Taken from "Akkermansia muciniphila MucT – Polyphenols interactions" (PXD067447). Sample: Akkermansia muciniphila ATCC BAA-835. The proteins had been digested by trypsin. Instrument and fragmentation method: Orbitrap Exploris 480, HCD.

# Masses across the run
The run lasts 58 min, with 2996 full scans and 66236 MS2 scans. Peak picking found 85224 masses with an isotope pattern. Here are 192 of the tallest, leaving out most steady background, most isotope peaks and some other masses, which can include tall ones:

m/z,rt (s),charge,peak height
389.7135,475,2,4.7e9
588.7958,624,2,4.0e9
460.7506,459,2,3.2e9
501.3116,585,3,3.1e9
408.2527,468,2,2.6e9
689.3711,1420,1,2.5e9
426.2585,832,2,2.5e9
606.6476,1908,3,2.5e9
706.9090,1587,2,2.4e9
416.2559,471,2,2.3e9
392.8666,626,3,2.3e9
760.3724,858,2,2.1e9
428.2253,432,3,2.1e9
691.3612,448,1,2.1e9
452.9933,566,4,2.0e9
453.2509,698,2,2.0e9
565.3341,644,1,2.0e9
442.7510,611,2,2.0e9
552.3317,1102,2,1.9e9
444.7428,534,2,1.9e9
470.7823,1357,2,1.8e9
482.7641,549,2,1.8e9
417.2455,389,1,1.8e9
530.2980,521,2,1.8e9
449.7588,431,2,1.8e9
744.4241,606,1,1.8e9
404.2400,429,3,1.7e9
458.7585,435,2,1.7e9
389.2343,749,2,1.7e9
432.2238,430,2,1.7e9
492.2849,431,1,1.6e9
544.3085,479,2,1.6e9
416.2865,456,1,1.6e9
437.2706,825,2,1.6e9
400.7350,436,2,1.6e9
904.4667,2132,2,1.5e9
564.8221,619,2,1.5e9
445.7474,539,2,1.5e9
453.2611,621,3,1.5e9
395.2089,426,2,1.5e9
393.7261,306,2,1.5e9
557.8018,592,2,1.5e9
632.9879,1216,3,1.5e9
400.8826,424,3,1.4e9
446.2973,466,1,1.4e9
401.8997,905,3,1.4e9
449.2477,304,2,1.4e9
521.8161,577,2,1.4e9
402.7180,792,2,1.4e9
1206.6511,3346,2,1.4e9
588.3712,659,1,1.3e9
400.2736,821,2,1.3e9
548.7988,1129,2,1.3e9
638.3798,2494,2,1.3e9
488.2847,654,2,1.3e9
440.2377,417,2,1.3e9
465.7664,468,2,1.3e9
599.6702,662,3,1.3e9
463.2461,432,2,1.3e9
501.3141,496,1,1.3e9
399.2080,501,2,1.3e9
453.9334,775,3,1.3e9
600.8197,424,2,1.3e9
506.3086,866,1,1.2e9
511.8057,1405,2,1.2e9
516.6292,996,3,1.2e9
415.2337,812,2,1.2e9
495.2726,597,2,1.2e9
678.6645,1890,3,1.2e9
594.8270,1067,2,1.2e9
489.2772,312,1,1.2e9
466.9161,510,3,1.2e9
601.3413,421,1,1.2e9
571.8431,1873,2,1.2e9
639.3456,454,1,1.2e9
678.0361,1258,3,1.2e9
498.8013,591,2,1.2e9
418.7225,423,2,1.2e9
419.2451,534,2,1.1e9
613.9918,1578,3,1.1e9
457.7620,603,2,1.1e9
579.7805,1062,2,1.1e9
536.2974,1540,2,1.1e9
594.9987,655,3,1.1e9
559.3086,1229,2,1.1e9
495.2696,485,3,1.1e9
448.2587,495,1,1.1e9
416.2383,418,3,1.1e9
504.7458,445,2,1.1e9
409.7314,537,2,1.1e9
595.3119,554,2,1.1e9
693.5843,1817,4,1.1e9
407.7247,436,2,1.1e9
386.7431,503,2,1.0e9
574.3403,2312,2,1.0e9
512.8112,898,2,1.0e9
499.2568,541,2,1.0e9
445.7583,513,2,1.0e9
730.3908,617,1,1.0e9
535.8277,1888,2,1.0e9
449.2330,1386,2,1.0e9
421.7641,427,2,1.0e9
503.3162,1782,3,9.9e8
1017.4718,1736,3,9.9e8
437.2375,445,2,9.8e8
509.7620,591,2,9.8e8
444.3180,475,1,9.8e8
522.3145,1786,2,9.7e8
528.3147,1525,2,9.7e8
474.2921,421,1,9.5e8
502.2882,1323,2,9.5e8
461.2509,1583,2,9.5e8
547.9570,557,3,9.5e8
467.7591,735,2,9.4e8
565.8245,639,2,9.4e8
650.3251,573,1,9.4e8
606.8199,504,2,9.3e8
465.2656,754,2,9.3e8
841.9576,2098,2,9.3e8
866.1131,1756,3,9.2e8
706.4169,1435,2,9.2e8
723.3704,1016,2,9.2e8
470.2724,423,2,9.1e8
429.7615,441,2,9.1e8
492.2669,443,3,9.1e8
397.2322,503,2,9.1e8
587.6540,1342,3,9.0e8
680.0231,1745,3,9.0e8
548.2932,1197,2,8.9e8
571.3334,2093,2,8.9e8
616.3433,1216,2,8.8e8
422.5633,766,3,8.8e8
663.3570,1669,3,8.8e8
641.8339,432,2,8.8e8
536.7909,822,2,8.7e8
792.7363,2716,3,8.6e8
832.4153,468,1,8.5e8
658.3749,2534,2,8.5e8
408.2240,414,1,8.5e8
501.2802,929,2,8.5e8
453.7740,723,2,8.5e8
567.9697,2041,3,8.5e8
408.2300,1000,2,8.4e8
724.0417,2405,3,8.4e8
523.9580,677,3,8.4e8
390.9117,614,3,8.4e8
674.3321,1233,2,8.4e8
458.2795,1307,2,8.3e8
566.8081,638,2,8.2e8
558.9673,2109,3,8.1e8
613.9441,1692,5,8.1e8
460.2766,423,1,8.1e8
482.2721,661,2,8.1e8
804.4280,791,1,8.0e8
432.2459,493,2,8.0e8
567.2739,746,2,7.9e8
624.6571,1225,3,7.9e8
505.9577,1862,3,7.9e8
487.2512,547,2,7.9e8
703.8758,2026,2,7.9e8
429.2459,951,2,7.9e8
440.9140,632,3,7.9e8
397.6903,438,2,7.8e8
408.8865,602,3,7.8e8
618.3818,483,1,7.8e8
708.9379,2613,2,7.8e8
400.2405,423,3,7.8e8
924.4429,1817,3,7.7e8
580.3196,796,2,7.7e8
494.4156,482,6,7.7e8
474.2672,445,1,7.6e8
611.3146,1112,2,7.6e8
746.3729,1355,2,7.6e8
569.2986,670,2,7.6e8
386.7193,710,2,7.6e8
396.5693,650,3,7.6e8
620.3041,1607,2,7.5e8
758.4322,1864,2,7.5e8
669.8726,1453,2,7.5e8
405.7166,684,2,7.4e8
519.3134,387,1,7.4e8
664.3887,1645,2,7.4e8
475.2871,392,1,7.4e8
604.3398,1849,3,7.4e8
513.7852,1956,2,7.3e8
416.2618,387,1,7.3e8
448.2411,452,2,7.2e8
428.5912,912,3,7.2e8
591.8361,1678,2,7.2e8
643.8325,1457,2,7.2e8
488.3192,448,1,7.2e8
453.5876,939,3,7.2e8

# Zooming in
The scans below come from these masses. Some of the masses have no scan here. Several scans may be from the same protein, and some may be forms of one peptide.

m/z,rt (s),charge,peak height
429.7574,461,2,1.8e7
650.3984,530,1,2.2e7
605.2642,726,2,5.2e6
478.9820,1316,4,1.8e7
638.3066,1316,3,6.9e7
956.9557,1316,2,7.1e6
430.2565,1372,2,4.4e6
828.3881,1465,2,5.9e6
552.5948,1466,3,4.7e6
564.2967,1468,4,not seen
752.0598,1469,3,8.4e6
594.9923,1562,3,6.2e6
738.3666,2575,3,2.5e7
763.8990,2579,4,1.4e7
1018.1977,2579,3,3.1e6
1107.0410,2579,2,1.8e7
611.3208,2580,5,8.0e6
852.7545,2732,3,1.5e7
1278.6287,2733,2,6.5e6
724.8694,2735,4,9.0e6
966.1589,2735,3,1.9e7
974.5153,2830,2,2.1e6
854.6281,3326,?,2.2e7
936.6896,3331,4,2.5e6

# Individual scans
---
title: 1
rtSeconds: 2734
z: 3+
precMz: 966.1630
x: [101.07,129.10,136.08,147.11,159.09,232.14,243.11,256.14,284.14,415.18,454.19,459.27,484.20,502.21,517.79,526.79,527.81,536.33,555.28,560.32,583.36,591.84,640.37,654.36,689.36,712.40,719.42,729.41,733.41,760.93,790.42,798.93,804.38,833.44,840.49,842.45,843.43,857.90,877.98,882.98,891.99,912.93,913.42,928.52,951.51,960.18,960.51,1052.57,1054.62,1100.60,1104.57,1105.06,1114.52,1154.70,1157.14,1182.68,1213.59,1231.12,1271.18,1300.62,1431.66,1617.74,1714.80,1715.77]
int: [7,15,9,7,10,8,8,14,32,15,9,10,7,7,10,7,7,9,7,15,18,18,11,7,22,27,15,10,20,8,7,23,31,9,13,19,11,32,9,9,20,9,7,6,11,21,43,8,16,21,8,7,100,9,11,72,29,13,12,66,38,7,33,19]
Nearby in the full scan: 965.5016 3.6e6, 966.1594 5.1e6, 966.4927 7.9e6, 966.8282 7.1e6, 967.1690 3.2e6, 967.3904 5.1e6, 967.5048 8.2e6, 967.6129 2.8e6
Interpretation: IAREIEKTLQPWMSVFYDETGAVGR
Posterior probability: 99%
Protein: glycine--tRNA ligase (Amuc_1774, B2UMN6)
Assigned peaks: Imm-Q at 101.07; Imm-Y at 136.08; Imm-W at 159.09; y2+ at 232.14; internal-PW-CO at 256.14; internal-PW at 284.14; internal-PWM at 415.18; y5+ at 459.27; internal-PWMS at 502.21; b9++ at 527.81; y6+ at 560.32; b5+ at 583.36; b10++ at 591.84; b11++ at 640.37; y7+ at 689.36; b6+ at 712.40; b12++ at 733.41; b13-NH3++ at 790.42; b13++ at 798.93; y8+ at 804.38; b14-H2O++ at 833.44; b7+ at 840.49; b14++ at 842.45; y15++ at 857.90; b15-H2O++ at 882.98; b15++ at 891.99; y16-H2O++ at 912.93; y16-NH3++ at 913.42; b9+ at 1054.62; b18++ at 1104.57; y10+ at 1114.52; a10+ at 1154.70; b10+ at 1182.68; y11+ at 1213.59; y12+ at 1300.62; y13+ at 1431.66; y14+ at 1617.74; y15+ at 1714.80

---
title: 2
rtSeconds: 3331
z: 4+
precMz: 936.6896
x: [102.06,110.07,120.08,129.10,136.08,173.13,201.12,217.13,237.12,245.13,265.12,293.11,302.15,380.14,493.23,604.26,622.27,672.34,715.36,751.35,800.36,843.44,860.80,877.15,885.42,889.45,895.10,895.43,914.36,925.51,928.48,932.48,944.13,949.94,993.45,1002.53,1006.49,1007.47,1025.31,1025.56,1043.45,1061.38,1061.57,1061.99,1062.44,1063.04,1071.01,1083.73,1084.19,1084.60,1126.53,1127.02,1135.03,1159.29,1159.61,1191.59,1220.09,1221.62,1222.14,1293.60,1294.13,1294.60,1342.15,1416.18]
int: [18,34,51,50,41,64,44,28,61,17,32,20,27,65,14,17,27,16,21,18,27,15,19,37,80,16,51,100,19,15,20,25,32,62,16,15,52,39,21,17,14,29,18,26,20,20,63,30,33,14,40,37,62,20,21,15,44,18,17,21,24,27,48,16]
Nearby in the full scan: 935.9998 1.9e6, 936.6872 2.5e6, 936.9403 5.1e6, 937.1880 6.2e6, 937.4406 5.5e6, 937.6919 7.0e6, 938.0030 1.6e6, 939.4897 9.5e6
Interpretation: TYDLEYEFPFGIQELEGIAYRTDYDLSCHQK
Posterior probability: 99%
Protein: glycine--tRNA ligase (Amuc_1774, B2UMN6)
Assigned peaks: Imm-E at 102.06; Imm-H at 110.07; Imm-F at 120.08; y1-H2O+ at 129.10; Imm-Y at 136.08; internal-LS-CO at 173.13; internal-LS at 201.12; internal-FP-CO at 217.13; a2+ at 237.12; internal-FP at 245.13; b2+ at 265.12; internal-EY at 293.11; internal-PFG at 302.15; b3+ at 380.14; b4+ at 493.23; b5-H2O+ at 604.26; b5+ at 622.27; internal-PFGIQE at 672.34; y6+ at 715.36; y13++ at 800.36; y15++ at 885.42; y23+++ at 895.10; y23+++ isotope at 895.43; y24+++ at 944.13; y16++ at 949.94; y8+ at 993.45; y17++ at 1006.49; b8-H2O+ at 1043.45; y18-H2O++ at 1061.99; y18++ at 1071.01; y19-NH3++ at 1126.53; y19++ at 1135.03; y20++ at 1191.59; y21++ at 1220.09; y22++ at 1293.60; y23++ at 1342.15

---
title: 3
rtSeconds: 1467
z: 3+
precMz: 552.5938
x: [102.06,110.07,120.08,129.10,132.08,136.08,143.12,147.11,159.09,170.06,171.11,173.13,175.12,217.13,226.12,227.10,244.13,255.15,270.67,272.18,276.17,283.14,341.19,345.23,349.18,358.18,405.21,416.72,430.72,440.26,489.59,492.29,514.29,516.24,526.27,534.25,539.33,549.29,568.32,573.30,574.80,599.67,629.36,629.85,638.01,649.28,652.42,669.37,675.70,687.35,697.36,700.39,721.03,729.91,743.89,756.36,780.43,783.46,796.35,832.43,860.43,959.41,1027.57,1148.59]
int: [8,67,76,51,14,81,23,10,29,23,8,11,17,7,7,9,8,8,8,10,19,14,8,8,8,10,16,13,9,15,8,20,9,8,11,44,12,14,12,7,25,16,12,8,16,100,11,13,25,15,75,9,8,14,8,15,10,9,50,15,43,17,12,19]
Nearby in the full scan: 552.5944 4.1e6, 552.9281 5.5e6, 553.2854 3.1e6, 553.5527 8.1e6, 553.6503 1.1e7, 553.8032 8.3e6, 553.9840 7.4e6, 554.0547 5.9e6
Interpretation: GSGRPLEYFDEETR
Posterior probability: 99%
Protein: glycine--tRNA ligase (Amuc_1774, B2UMN6)
Assigned peaks: Imm-E at 102.06; Imm-F at 120.08; Imm-Y at 136.08; y1+ at 175.12; y2+ at 276.17; b7++ at 349.18; b4+ at 358.18; y3+ at 405.21; b8++ at 430.72; y4-H2O+ at 516.24; y4+ at 534.25; b6+ at 568.32; y5+ at 649.28; a7+ at 669.37; b7+ at 697.36; y12++ at 756.36; y6+ at 796.35; a8+ at 832.43; b8+ at 860.43; y7+ at 959.41
Probably co-isolated: WLDQRDKNKPFMLVVGHK, charge 4, m/z 553.55; its peaks: y1+ at 147.11; y3+ at 341.19; y4+ at 440.26; y5+ at 539.33; y6+ at 652.42; y7+ at 783.46; y9+ at 1027.57

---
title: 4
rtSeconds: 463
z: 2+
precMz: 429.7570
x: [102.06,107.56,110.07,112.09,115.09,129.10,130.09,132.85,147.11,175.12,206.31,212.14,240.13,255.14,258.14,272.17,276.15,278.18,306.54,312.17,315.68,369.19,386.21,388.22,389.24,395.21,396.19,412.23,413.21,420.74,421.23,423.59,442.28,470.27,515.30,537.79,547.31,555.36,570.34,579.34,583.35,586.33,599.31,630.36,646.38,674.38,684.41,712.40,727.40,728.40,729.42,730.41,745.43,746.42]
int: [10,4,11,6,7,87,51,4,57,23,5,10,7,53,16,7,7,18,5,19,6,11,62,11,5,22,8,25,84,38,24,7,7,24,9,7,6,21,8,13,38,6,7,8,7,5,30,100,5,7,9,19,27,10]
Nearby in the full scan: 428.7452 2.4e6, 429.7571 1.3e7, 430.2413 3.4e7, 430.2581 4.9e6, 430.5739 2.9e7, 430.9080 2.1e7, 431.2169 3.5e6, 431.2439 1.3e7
Interpretation: IAREIEK
Posterior probability: 85%
Protein: glycine--tRNA ligase (Amuc_1774, B2UMN6)
Assigned peaks: Imm-E at 102.06; Imm-R-NH3 at 112.09; y1-H2O+ at 129.10; y1-NH3+ at 130.09; y1+ at 147.11; y2-H2O+ at 258.14; y2+ at 276.15; y3+ at 389.24; a4+ at 442.28; b4+ at 470.27; a5+ at 555.36; b5+ at 583.35; y5+ at 674.38; a6+ at 684.41; b6+ at 712.40; y6-H2O+ at 727.40; y6-NH3+ at 728.40; y6+ at 745.43

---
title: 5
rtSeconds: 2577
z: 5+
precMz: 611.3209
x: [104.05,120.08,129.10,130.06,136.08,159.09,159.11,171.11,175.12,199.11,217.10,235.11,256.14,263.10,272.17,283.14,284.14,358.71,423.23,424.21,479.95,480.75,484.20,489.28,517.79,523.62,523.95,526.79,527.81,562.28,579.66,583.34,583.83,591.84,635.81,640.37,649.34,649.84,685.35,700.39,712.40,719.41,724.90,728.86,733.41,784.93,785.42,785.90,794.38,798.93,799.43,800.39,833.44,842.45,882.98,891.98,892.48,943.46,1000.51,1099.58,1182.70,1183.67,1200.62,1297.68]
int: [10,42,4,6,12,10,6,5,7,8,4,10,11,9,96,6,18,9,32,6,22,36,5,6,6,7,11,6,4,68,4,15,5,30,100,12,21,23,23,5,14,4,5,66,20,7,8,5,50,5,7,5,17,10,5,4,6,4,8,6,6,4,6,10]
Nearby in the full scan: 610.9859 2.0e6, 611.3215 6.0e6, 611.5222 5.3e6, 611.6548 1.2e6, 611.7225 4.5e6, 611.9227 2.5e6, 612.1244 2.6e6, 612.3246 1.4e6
Against scan 1, this peptide measures about 156.10 Da heavier. The peaks in common include that scan's b6+, b9++, b10++, b11++, b12++, b13++, b14++ and b15++.
Interpretation: IAREIEKTLQPWMSVFYDETGAVGRR
Posterior probability: 99%
Protein: glycine--tRNA ligase (Amuc_1774, B2UMN6)
Assigned peaks: Imm-M at 104.05; Imm-F at 120.08; Imm-Y at 136.08; Imm-W at 159.09; internal-AV at 171.11; y1+ at 175.12; internal-PW-CO at 256.14; internal-PW at 284.14; y7++ at 358.71; y8++ at 423.23; y11+++ at 424.21; y9++ at 480.75; b12+++ at 489.28; b9++ at 527.81; y10++ at 562.28; b10++ at 591.84; y11++ at 635.81; b11++ at 640.37; y12++ at 685.35; b6+ at 712.40; b12-NH3++ at 724.90; y13++ at 728.86; b12++ at 733.41; y14++ at 794.38; b13++ at 798.93; b13++ isotope at 799.43; b14-H2O++ at 833.44; b14++ at 842.45; b15-H2O++ at 882.98; b15++ at 891.98; b15++ isotope at 892.48; y9-NH3+ at 943.46

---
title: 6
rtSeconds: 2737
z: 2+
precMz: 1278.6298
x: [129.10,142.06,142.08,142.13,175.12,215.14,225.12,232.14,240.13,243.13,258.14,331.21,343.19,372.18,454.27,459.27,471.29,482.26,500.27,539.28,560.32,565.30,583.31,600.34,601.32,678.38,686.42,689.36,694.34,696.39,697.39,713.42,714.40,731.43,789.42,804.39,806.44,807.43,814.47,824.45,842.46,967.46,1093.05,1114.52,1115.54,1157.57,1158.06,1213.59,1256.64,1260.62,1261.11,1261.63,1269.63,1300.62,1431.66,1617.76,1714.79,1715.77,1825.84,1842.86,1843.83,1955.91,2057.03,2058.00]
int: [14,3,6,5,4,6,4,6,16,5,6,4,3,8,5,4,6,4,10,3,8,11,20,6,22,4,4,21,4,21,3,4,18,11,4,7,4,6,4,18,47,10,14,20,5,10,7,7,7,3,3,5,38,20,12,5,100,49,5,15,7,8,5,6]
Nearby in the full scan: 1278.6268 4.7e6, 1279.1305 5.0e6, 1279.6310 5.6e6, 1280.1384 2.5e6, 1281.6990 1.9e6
Relative to scan 1, this peptide measures about 340.22 Da lighter. Shared peaks include scan 1's y6+, y7+, y8+, y10+, y11+, y12+, y13+ and y15+. Shifted by that mass: that scan's b5+ to 243.13 (b2+ here), b6+ to 372.18 (b3+ here), b7+ to 500.27 (b4+ here), b9+ to 714.40 (b6+ here), b10+ to 842.46 (b7+ here).
Interpretation: EIEKTLQPWMSVFYDETGAVGR
Posterior probability: 99%
Protein: glycine--tRNA ligase (Amuc_1774, B2UMN6)
Assigned peaks: y1+ at 175.12; a2+ at 215.14; b2-H2O+ at 225.12; y2+ at 232.14; internal-EK-H2O at 240.13; b2+ at 243.13; internal-EK at 258.14; y3+ at 331.21; b3+ at 372.18; y5+ at 459.27; internal-KTLQ at 471.29; b4-H2O+ at 482.26; b4+ at 500.27; y6+ at 560.32; b5-H2O+ at 583.31; b5+ at 601.32; y7+ at 689.36; b6-H2O+ at 696.39; b6+ at 714.40; y8+ at 804.39; a7+ at 814.47; b7-H2O+ at 824.45; b7+ at 842.46; y9+ at 967.46; y19++ at 1093.05; y10+ at 1114.52; y20++ at 1157.57; y11+ at 1213.59; b10+ at 1256.64; prec-H2O++ at 1269.63; y12+ at 1300.62; y13+ at 1431.66; y15+ at 1714.79; y16-NH3+ at 1825.84; y16+ at 1842.86

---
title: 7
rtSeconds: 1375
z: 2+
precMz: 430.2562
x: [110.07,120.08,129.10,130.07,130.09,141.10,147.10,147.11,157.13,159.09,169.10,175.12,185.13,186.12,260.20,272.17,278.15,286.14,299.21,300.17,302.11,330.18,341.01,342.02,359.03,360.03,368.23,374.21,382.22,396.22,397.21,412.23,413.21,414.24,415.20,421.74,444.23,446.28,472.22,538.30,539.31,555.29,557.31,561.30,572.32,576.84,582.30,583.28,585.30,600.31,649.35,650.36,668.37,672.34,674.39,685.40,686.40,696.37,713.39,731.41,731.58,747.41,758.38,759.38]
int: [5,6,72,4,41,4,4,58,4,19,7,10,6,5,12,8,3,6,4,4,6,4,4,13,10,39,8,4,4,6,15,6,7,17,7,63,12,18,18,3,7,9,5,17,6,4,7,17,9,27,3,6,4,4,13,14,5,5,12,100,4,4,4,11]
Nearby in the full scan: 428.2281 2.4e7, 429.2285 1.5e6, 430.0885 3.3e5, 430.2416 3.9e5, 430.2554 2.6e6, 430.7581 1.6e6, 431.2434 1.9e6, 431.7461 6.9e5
Interpretation: KGLDWIK
Posterior probability: 99%
Protein: Terpene cyclase/mutase family protein (Amuc_1123, B2UR64)
Assigned peaks: y1-H2O+ at 129.10; y1-NH3+ at 130.09; y1+ at 147.11; Imm-W at 159.09; b2-NH3+ at 169.10; b2+ at 186.12; y2+ at 260.20; internal-WI-CO at 272.17; internal-GLD at 286.14; b3+ at 299.21; internal-WI at 300.17; internal-DW at 302.11; b4-H2O+ at 396.22; b4-NH3+ at 397.21; b4+ at 414.24; internal-LDW at 415.20; prec-NH3++ at 421.74; y3+ at 446.28; internal-GLDW at 472.22; y4+ at 561.30; a5+ at 572.32; b5-H2O+ at 582.30; b5-NH3+ at 583.28; b5+ at 600.31; y5+ at 674.39; a6+ at 685.40; b6-NH3+ at 696.37; b6+ at 713.39; y6+ at 731.41

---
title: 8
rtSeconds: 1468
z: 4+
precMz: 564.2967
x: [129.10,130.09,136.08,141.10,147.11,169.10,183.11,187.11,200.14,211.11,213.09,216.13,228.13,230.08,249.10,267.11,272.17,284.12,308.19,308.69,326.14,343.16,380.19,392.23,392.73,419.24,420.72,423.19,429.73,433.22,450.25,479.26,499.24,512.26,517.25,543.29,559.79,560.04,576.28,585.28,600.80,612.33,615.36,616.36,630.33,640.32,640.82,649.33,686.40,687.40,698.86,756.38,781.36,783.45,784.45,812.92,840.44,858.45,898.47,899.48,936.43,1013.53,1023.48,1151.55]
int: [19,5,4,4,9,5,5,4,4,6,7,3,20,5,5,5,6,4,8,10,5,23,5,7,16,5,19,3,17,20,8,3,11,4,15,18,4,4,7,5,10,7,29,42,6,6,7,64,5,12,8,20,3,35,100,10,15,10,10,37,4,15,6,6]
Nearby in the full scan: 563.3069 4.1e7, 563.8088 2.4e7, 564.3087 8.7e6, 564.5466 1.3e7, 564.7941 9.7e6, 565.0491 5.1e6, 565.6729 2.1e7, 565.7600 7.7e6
Interpretation: EHIHILDVPDGERAFYSKK
Posterior probability: 50%
Also possible: EHIHLLDVPDGERAFYSKK [50%]
Leucine and isoleucine cannot be told apart here.
Protein: glycine--tRNA ligase (Amuc_1774, B2UMN6)
Assigned peaks under the best match: y1-H2O+ at 129.10; y1-NH3+ at 130.09; Imm-Y at 136.08; y1+ at 147.11; b2-H2O+ at 249.10; b2+ at 267.11; b3+ at 380.19; b7-H2O++ at 420.72; b7++ at 429.73; y11+++ at 433.22; b8++ at 479.26; b4-H2O+ at 499.24; b4+ at 517.25; y9++ at 543.29; prec-H2O++++ at 559.79; prec-NH3++++ at 560.04; y10++ at 600.80; b5+ at 630.33; y11-H2O++ at 640.32; y11-NH3++ at 640.82; y11++ at 649.33; y12++ at 698.86; b13++ at 756.38; y14++ at 812.92; b7-H2O+ at 840.44; b7+ at 858.45
Probably co-isolated: INDPAPVFPR, charge 2, m/z 563.31; its peaks: b2+ at 228.13; y2+ at 272.17; b3+ at 343.16; y3+ at 419.24; y5+ at 615.36; y6+ at 686.40; y7+ at 783.45

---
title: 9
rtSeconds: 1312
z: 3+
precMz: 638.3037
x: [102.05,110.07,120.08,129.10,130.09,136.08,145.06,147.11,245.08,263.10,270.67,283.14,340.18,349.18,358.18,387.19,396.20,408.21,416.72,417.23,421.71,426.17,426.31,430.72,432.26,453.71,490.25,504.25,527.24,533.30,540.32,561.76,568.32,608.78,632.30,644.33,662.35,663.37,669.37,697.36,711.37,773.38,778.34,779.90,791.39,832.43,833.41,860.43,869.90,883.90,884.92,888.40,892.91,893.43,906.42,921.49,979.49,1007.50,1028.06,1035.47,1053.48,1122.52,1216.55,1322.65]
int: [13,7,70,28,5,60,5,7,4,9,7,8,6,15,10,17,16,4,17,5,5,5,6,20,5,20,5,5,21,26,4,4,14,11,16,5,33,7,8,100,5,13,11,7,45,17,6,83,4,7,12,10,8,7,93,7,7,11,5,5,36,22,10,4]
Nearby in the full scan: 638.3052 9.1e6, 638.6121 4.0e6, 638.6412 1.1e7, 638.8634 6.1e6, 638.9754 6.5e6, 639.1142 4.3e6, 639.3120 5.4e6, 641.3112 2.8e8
Relative to scan 3, this peptide measures about 257.13 Da heavier. Shared peaks include that scan's b4+, b6+, b7+, b7++, b8+ and b8++. Shifted by that mass: that scan's y1+ to 432.26 (y3+ here), y2+ to 533.30 (y4+ here), y3+ to 662.35 (y5+ here), y4+ to 791.39 (y6+ here), y5+ to 906.42 (y7+ here).
Interpretation: GSGRPLEYFDEETREK
Posterior probability: 90%
Protein: glycine--tRNA ligase (Amuc_1774, B2UMN6)
Assigned peaks: Imm-E at 102.05; Imm-F at 120.08; y1-H2O+ at 129.10; y1-NH3+ at 130.09; Imm-Y at 136.08; b2+ at 145.06; y1+ at 147.11; internal-DE at 245.08; internal-FD at 263.10; b7-H2O++ at 340.18; b7++ at 349.18; b4+ at 358.18; y6-H2O++ at 387.19; y6++ at 396.20; b8-H2O++ at 421.71; internal-YFD at 426.17; b8++ at 430.72; y3+ at 432.26; y7++ at 453.71; b9++ at 504.25; y8++ at 527.24; y4+ at 533.30; b10++ at 561.76; b6+ at 568.32; y9++ at 608.78; prec-H2O+++ at 632.30; y5-H2O+ at 644.33; y5+ at 662.35; a7+ at 669.37; b7+ at 697.36; y6-H2O+ at 773.38; y6+ at 791.39; a8+ at 832.43; b8+ at 860.43; b15++ at 883.90; y14++ at 884.92; y7-H2O+ at 888.40; y7+ at 906.42; b9+ at 1007.50; y8-H2O+ at 1035.47; y8+ at 1053.48; b10+ at 1122.52; y9+ at 1216.55

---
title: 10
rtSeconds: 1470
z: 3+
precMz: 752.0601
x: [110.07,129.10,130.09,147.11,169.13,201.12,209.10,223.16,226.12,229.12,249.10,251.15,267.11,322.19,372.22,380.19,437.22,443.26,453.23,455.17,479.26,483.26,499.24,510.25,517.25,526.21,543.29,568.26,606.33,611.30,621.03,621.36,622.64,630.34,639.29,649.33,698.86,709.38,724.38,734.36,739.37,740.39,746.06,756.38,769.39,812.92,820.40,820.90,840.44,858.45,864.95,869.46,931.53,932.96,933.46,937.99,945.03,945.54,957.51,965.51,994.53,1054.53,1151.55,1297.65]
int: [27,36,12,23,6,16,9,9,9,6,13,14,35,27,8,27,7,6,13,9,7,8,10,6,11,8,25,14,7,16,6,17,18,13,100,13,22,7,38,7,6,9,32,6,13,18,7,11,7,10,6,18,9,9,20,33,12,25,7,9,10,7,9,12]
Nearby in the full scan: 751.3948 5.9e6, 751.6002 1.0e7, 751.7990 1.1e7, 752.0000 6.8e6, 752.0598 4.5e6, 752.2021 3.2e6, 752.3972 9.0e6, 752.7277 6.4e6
Interpretation: EHIHILDVPDGERAFYSKK
Posterior probability: 50%
Also possible: EHIHLLDVPDGERAFYSKK [50%]
Leucine and isoleucine cannot be told apart here.
Protein: glycine--tRNA ligase (Amuc_1774, B2UMN6)
Assigned peaks under the best match: Imm-H at 110.07; y1-H2O+ at 129.10; y1-NH3+ at 130.09; y1+ at 147.11; internal-LD-CO at 201.12; internal-HI-CO at 223.16; internal-LD at 229.12; b2-H2O+ at 249.10; internal-HI at 251.15; b2+ at 267.11; b3+ at 380.19; b8++ at 479.26; b4-H2O+ at 499.24; b4+ at 517.25; y9++ at 543.29; b5+ at 630.34; y11++ at 649.33; y12++ at 698.86; prec-H2O+++ at 746.06; b13++ at 756.38; y14++ at 812.92; b7-H2O+ at 840.44; b7+ at 858.45; y15++ at 869.46; y16++ at 937.99; b8+ at 957.51; y17++ at 994.53; b18++ at 1054.53; y11+ at 1297.65

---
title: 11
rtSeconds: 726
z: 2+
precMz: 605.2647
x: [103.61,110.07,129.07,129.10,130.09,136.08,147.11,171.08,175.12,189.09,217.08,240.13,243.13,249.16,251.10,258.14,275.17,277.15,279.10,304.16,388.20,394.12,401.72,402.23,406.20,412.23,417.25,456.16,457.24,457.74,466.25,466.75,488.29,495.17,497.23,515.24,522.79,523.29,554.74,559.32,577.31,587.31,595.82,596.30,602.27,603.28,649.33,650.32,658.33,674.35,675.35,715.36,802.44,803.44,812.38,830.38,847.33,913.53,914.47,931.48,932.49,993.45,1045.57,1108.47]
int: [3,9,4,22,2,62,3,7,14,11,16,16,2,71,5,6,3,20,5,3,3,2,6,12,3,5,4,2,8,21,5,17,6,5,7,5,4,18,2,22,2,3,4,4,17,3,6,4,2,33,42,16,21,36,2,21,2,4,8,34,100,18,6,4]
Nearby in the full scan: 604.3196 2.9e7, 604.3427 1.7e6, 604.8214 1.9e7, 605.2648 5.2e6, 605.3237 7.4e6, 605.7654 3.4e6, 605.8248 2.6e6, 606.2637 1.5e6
Interpretation: TDYDLSCHQK
Posterior probability: 99%
Protein: glycine--tRNA ligase (Amuc_1774, B2UMN6)
Assigned peaks: Imm-H at 110.07; y1-H2O+ at 129.10; y1-NH3+ at 130.09; Imm-Y at 136.08; y1+ at 147.11; a2+ at 189.09; b2+ at 217.08; y2-NH3+ at 258.14; y2+ at 275.17; internal-DYD at 394.12; y3+ at 412.23; internal-SCHQ at 456.16; b4+ at 495.17; y8++ at 497.23; y4+ at 515.24; y9++ at 554.74; y5+ at 602.27; y6+ at 715.36; y7-H2O+ at 812.38; y7+ at 830.38; y8+ at 993.45; y9+ at 1108.47
Probably co-isolated: YIEKDAALER, charge 2, m/z 604.32; its peaks: y1+ at 175.12; b2+ at 277.15; y2+ at 304.16; b3+ at 406.20; y3+ at 417.25; y4+ at 488.29; y5+ at 559.32; y6+ at 674.35; y7+ at 802.44; y8+ at 931.48

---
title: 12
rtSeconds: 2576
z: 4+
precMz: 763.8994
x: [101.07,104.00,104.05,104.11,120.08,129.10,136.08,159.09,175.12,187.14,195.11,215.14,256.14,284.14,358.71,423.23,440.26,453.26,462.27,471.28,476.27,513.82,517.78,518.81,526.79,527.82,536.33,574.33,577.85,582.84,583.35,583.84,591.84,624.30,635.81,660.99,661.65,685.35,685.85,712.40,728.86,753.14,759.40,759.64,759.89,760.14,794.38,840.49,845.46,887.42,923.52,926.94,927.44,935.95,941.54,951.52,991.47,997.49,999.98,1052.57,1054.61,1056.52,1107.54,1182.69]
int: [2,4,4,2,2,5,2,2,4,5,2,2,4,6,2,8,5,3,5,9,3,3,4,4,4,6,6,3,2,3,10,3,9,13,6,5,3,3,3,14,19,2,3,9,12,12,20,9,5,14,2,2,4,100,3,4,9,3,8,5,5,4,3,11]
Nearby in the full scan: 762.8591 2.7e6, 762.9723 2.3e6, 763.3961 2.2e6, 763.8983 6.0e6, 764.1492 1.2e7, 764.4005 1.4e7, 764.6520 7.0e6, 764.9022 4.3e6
Same neutral mass as scan 5, at another charge and at about the same time. Shared peaks include scan 5's b10++, y1+, y7++, y8++, y11++, y12++, y13++ and y14++.
Interpretation: IAREIEKTLQPWMSVFYDETGAVGRR
Posterior probability: 99%
Protein: glycine--tRNA ligase (Amuc_1774, B2UMN6)
Assigned peaks: Imm-Q at 101.07; Imm-M at 104.05; Imm-F at 120.08; Imm-Y at 136.08; Imm-W at 159.09; y1+ at 175.12; internal-TL-CO at 187.14; internal-TL at 215.14; internal-PW-CO at 256.14; internal-PW at 284.14; y7++ at 358.71; y8++ at 423.23; b8-H2O++ at 462.27; b8++ at 471.28; b9-H2O++ at 518.81; b9++ at 527.82; b10-H2O++ at 582.84; b10++ at 591.84; y16+++ at 624.30; y11++ at 635.81; y12++ at 685.35; y12++ isotope at 685.85; b6+ at 712.40; y13++ at 728.86; prec-H2O++++ at 759.40; prec-NH3++++ at 759.64; prec-NH3++++ isotope at 759.89; prec-NH3++++ 2nd isotope at 760.14; y14++ at 794.38; b7+ at 840.49; y8+ at 845.46; y15++ at 887.42; b8-H2O+ at 923.52; y16-H2O++ at 926.94; y16-NH3++ at 927.44; y16++ at 935.95; b8+ at 941.54; y17-NH3++ at 991.47; y17++ at 999.98; y18++ at 1056.52; b10+ at 1182.69

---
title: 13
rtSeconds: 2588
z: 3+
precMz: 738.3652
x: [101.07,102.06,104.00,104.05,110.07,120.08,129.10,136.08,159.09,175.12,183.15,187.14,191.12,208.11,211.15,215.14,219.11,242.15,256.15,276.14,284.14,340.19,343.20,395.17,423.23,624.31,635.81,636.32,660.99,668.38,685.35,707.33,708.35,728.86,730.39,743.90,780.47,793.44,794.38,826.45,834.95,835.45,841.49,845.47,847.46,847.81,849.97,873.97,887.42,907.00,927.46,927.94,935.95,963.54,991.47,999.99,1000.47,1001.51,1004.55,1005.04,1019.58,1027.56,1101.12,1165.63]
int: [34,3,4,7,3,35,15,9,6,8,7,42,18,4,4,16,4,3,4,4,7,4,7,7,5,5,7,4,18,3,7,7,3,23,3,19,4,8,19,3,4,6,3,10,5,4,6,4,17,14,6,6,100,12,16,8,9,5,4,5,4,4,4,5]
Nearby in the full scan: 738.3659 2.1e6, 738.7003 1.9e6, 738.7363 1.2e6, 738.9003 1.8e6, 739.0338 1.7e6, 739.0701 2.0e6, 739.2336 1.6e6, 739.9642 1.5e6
Compared with scan 5, the neutral mass is about 839.49 Da lighter. Shared peaks include that scan's y1+, y8++, y11++, y12++, y13++ and y14++.
Interpretation: TLQPWMSVFYDETGAVGRR
Posterior probability: 99%
Protein: glycine--tRNA ligase (Amuc_1774, B2UMN6)
Assigned peaks: Imm-Q at 101.07; Imm-E at 102.06; Imm-M at 104.05; Imm-F at 120.08; Imm-Y at 136.08; Imm-W at 159.09; y1+ at 175.12; a2+ at 187.14; b2+ at 215.14; internal-LQ at 242.15; internal-PW-CO at 256.15; internal-PW at 284.14; b3+ at 343.20; y8++ at 423.23; y11++ at 635.81; y12++ at 685.35; y13++ at 728.86; y14++ at 794.38; y8+ at 845.47; y15++ at 887.42; y16++ at 935.95; y17-NH3++ at 991.47; y17++ at 999.99

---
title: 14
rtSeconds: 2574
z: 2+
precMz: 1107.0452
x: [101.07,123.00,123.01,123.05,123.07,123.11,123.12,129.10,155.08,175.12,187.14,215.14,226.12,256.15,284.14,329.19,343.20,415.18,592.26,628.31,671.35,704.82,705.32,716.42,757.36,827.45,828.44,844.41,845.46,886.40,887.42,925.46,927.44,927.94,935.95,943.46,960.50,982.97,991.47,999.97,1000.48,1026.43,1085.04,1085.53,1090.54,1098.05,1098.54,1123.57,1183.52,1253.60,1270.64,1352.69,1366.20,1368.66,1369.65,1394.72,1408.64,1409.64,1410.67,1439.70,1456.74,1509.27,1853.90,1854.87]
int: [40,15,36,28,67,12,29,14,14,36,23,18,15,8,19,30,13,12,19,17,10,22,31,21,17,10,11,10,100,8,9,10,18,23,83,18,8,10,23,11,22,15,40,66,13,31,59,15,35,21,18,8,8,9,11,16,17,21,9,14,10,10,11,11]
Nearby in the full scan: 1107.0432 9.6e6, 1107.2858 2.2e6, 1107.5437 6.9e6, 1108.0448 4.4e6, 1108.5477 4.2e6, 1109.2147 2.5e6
Same neutral mass as scan 13, in a different charge state and at about the same time. Shared peaks include scan 13's b2+, b3+, y1+, y8+, y15++, y16++ and y17++.
Interpretation: TLQPWMSVFYDETGAVGRR
Posterior probability: 99%
Protein: glycine--tRNA ligase (Amuc_1774, B2UMN6)
Assigned peaks: Imm-Q at 101.07; y1+ at 175.12; a2+ at 187.14; b2+ at 215.14; internal-QP at 226.12; internal-PW-CO at 256.15; internal-PW at 284.14; b3+ at 343.20; internal-PWM at 415.18; y7+ at 716.42; b6+ at 757.36; y8-H2O+ at 827.45; y8-NH3+ at 828.44; b7+ at 844.41; y8+ at 845.46; y15++ at 887.42; b8-H2O+ at 925.46; y16-NH3++ at 927.44; y16++ at 935.95; b8+ at 943.46; y9+ at 960.50; y17-NH3++ at 991.47; y17++ at 999.97; y17++ isotope at 1000.48; b9+ at 1090.54; prec-H2O++ at 1098.05; prec-NH3++ at 1098.54; b10+ at 1253.60; b11+ at 1368.66; b11+ isotope at 1369.65; y13-NH3+ at 1439.70; y13+ at 1456.74; y16-NH3+ at 1853.90

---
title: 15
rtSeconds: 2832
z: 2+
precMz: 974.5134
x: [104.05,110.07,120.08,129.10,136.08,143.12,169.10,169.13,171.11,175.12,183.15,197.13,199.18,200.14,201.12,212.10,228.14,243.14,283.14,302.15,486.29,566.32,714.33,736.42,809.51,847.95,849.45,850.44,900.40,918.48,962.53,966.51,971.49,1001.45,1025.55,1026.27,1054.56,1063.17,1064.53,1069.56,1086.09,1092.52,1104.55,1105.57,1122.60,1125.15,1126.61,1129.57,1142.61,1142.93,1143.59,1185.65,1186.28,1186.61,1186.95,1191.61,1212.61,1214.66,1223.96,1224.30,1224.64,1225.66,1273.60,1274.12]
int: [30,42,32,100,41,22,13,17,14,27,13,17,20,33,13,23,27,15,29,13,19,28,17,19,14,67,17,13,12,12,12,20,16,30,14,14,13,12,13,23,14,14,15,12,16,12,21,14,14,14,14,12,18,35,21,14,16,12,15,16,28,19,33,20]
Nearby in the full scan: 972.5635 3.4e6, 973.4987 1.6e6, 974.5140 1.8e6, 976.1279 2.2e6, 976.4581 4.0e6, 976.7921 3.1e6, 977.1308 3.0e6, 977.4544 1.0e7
Interpretation: no peptide assigned

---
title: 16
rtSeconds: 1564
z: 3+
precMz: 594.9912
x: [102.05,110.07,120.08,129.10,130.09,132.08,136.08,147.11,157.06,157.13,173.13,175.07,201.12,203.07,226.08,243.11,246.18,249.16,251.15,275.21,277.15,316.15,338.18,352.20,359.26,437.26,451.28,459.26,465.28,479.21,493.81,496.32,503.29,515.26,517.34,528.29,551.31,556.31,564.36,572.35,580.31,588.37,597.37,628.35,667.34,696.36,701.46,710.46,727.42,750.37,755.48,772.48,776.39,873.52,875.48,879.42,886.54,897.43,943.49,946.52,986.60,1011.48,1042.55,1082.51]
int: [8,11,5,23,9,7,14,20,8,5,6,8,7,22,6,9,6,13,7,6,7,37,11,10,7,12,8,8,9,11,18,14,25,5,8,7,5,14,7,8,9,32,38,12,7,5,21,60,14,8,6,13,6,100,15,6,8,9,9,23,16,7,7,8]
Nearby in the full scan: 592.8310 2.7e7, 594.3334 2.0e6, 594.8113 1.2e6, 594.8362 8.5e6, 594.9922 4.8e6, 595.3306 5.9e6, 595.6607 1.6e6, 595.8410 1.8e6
Interpretation: SLHIESTENALAELKK
Posterior probability: 99%
Protein: Terpene cyclase/mutase family protein (Amuc_1123, B2UR64)
Assigned peaks: Imm-E at 102.05; Imm-H at 110.07; y1-H2O+ at 129.10; y1-NH3+ at 130.09; y1+ at 147.11; a2+ at 173.13; b2+ at 201.12; y2+ at 275.21; b3+ at 338.18; b4+ at 451.28; y4+ at 517.34; y14+++ at 528.29; b5+ at 580.31; y5+ at 588.37; b6+ at 667.34; y6+ at 701.46; b7-H2O+ at 750.37; y7+ at 772.48; b8-H2O+ at 879.42; y8+ at 886.54; b8+ at 897.43; b9+ at 1011.48; b10+ at 1082.51

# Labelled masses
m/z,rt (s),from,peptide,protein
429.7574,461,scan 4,IAREIEK,glycine--tRNA ligase (B2UMN6)
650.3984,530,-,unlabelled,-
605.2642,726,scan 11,TDYDLSCHQK,glycine--tRNA ligase (B2UMN6)
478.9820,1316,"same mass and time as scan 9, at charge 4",GSGRPLEYFDEETREK,glycine--tRNA ligase (B2UMN6)
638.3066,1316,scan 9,GSGRPLEYFDEETREK,glycine--tRNA ligase (B2UMN6)
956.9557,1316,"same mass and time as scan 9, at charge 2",GSGRPLEYFDEETREK,glycine--tRNA ligase (B2UMN6)
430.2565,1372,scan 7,KGLDWIK,Terpene cyclase/mutase family protein (B2UR64)
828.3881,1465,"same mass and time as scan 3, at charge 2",GSGRPLEYFDEETR,glycine--tRNA ligase (B2UMN6)
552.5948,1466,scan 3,GSGRPLEYFDEETR,glycine--tRNA ligase (B2UMN6)
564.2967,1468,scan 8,EHIHILDVPDGERAFYSKK (I or L uncertain),glycine--tRNA ligase (B2UMN6)
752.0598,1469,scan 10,EHIHILDVPDGERAFYSKK (I or L uncertain),glycine--tRNA ligase (B2UMN6)
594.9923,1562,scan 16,SLHIESTENALAELKK,Terpene cyclase/mutase family protein (B2UR64)
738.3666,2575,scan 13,TLQPWMSVFYDETGAVGRR,glycine--tRNA ligase (B2UMN6)
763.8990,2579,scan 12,IAREIEKTLQPWMSVFYDETGAVGRR,glycine--tRNA ligase (B2UMN6)
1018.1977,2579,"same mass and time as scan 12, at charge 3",IAREIEKTLQPWMSVFYDETGAVGRR,glycine--tRNA ligase (B2UMN6)
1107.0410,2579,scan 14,TLQPWMSVFYDETGAVGRR,glycine--tRNA ligase (B2UMN6)
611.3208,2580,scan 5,IAREIEKTLQPWMSVFYDETGAVGRR,glycine--tRNA ligase (B2UMN6)
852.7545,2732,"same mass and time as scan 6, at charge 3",EIEKTLQPWMSVFYDETGAVGR,glycine--tRNA ligase (B2UMN6)
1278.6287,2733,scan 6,EIEKTLQPWMSVFYDETGAVGR,glycine--tRNA ligase (B2UMN6)
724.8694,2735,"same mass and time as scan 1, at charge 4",IAREIEKTLQPWMSVFYDETGAVGR,glycine--tRNA ligase (B2UMN6)
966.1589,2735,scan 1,IAREIEKTLQPWMSVFYDETGAVGR,glycine--tRNA ligase (B2UMN6)
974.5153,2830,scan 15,unlabelled,-
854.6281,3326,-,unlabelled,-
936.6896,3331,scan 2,TYDLEYEFPFGIQELEGIAYRTDYDLSCHQK,glycine--tRNA ligase (B2UMN6)

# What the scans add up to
- Scans 1, 2, 3, 4, 5, 6, 8, 9, 10, 11, 12, 13 and 14: 10 peptides of glycine--tRNA ligase (Amuc_1774, B2UMN6). These scans cover residues 309-374 and 442-467 of its 525 residues.
- Scans 7 and 16: 2 peptides of Terpene cyclase/mutase family protein (Amuc_1123, B2UR64). These scans cover residues 2-17 and 389-395 of its 500 residues.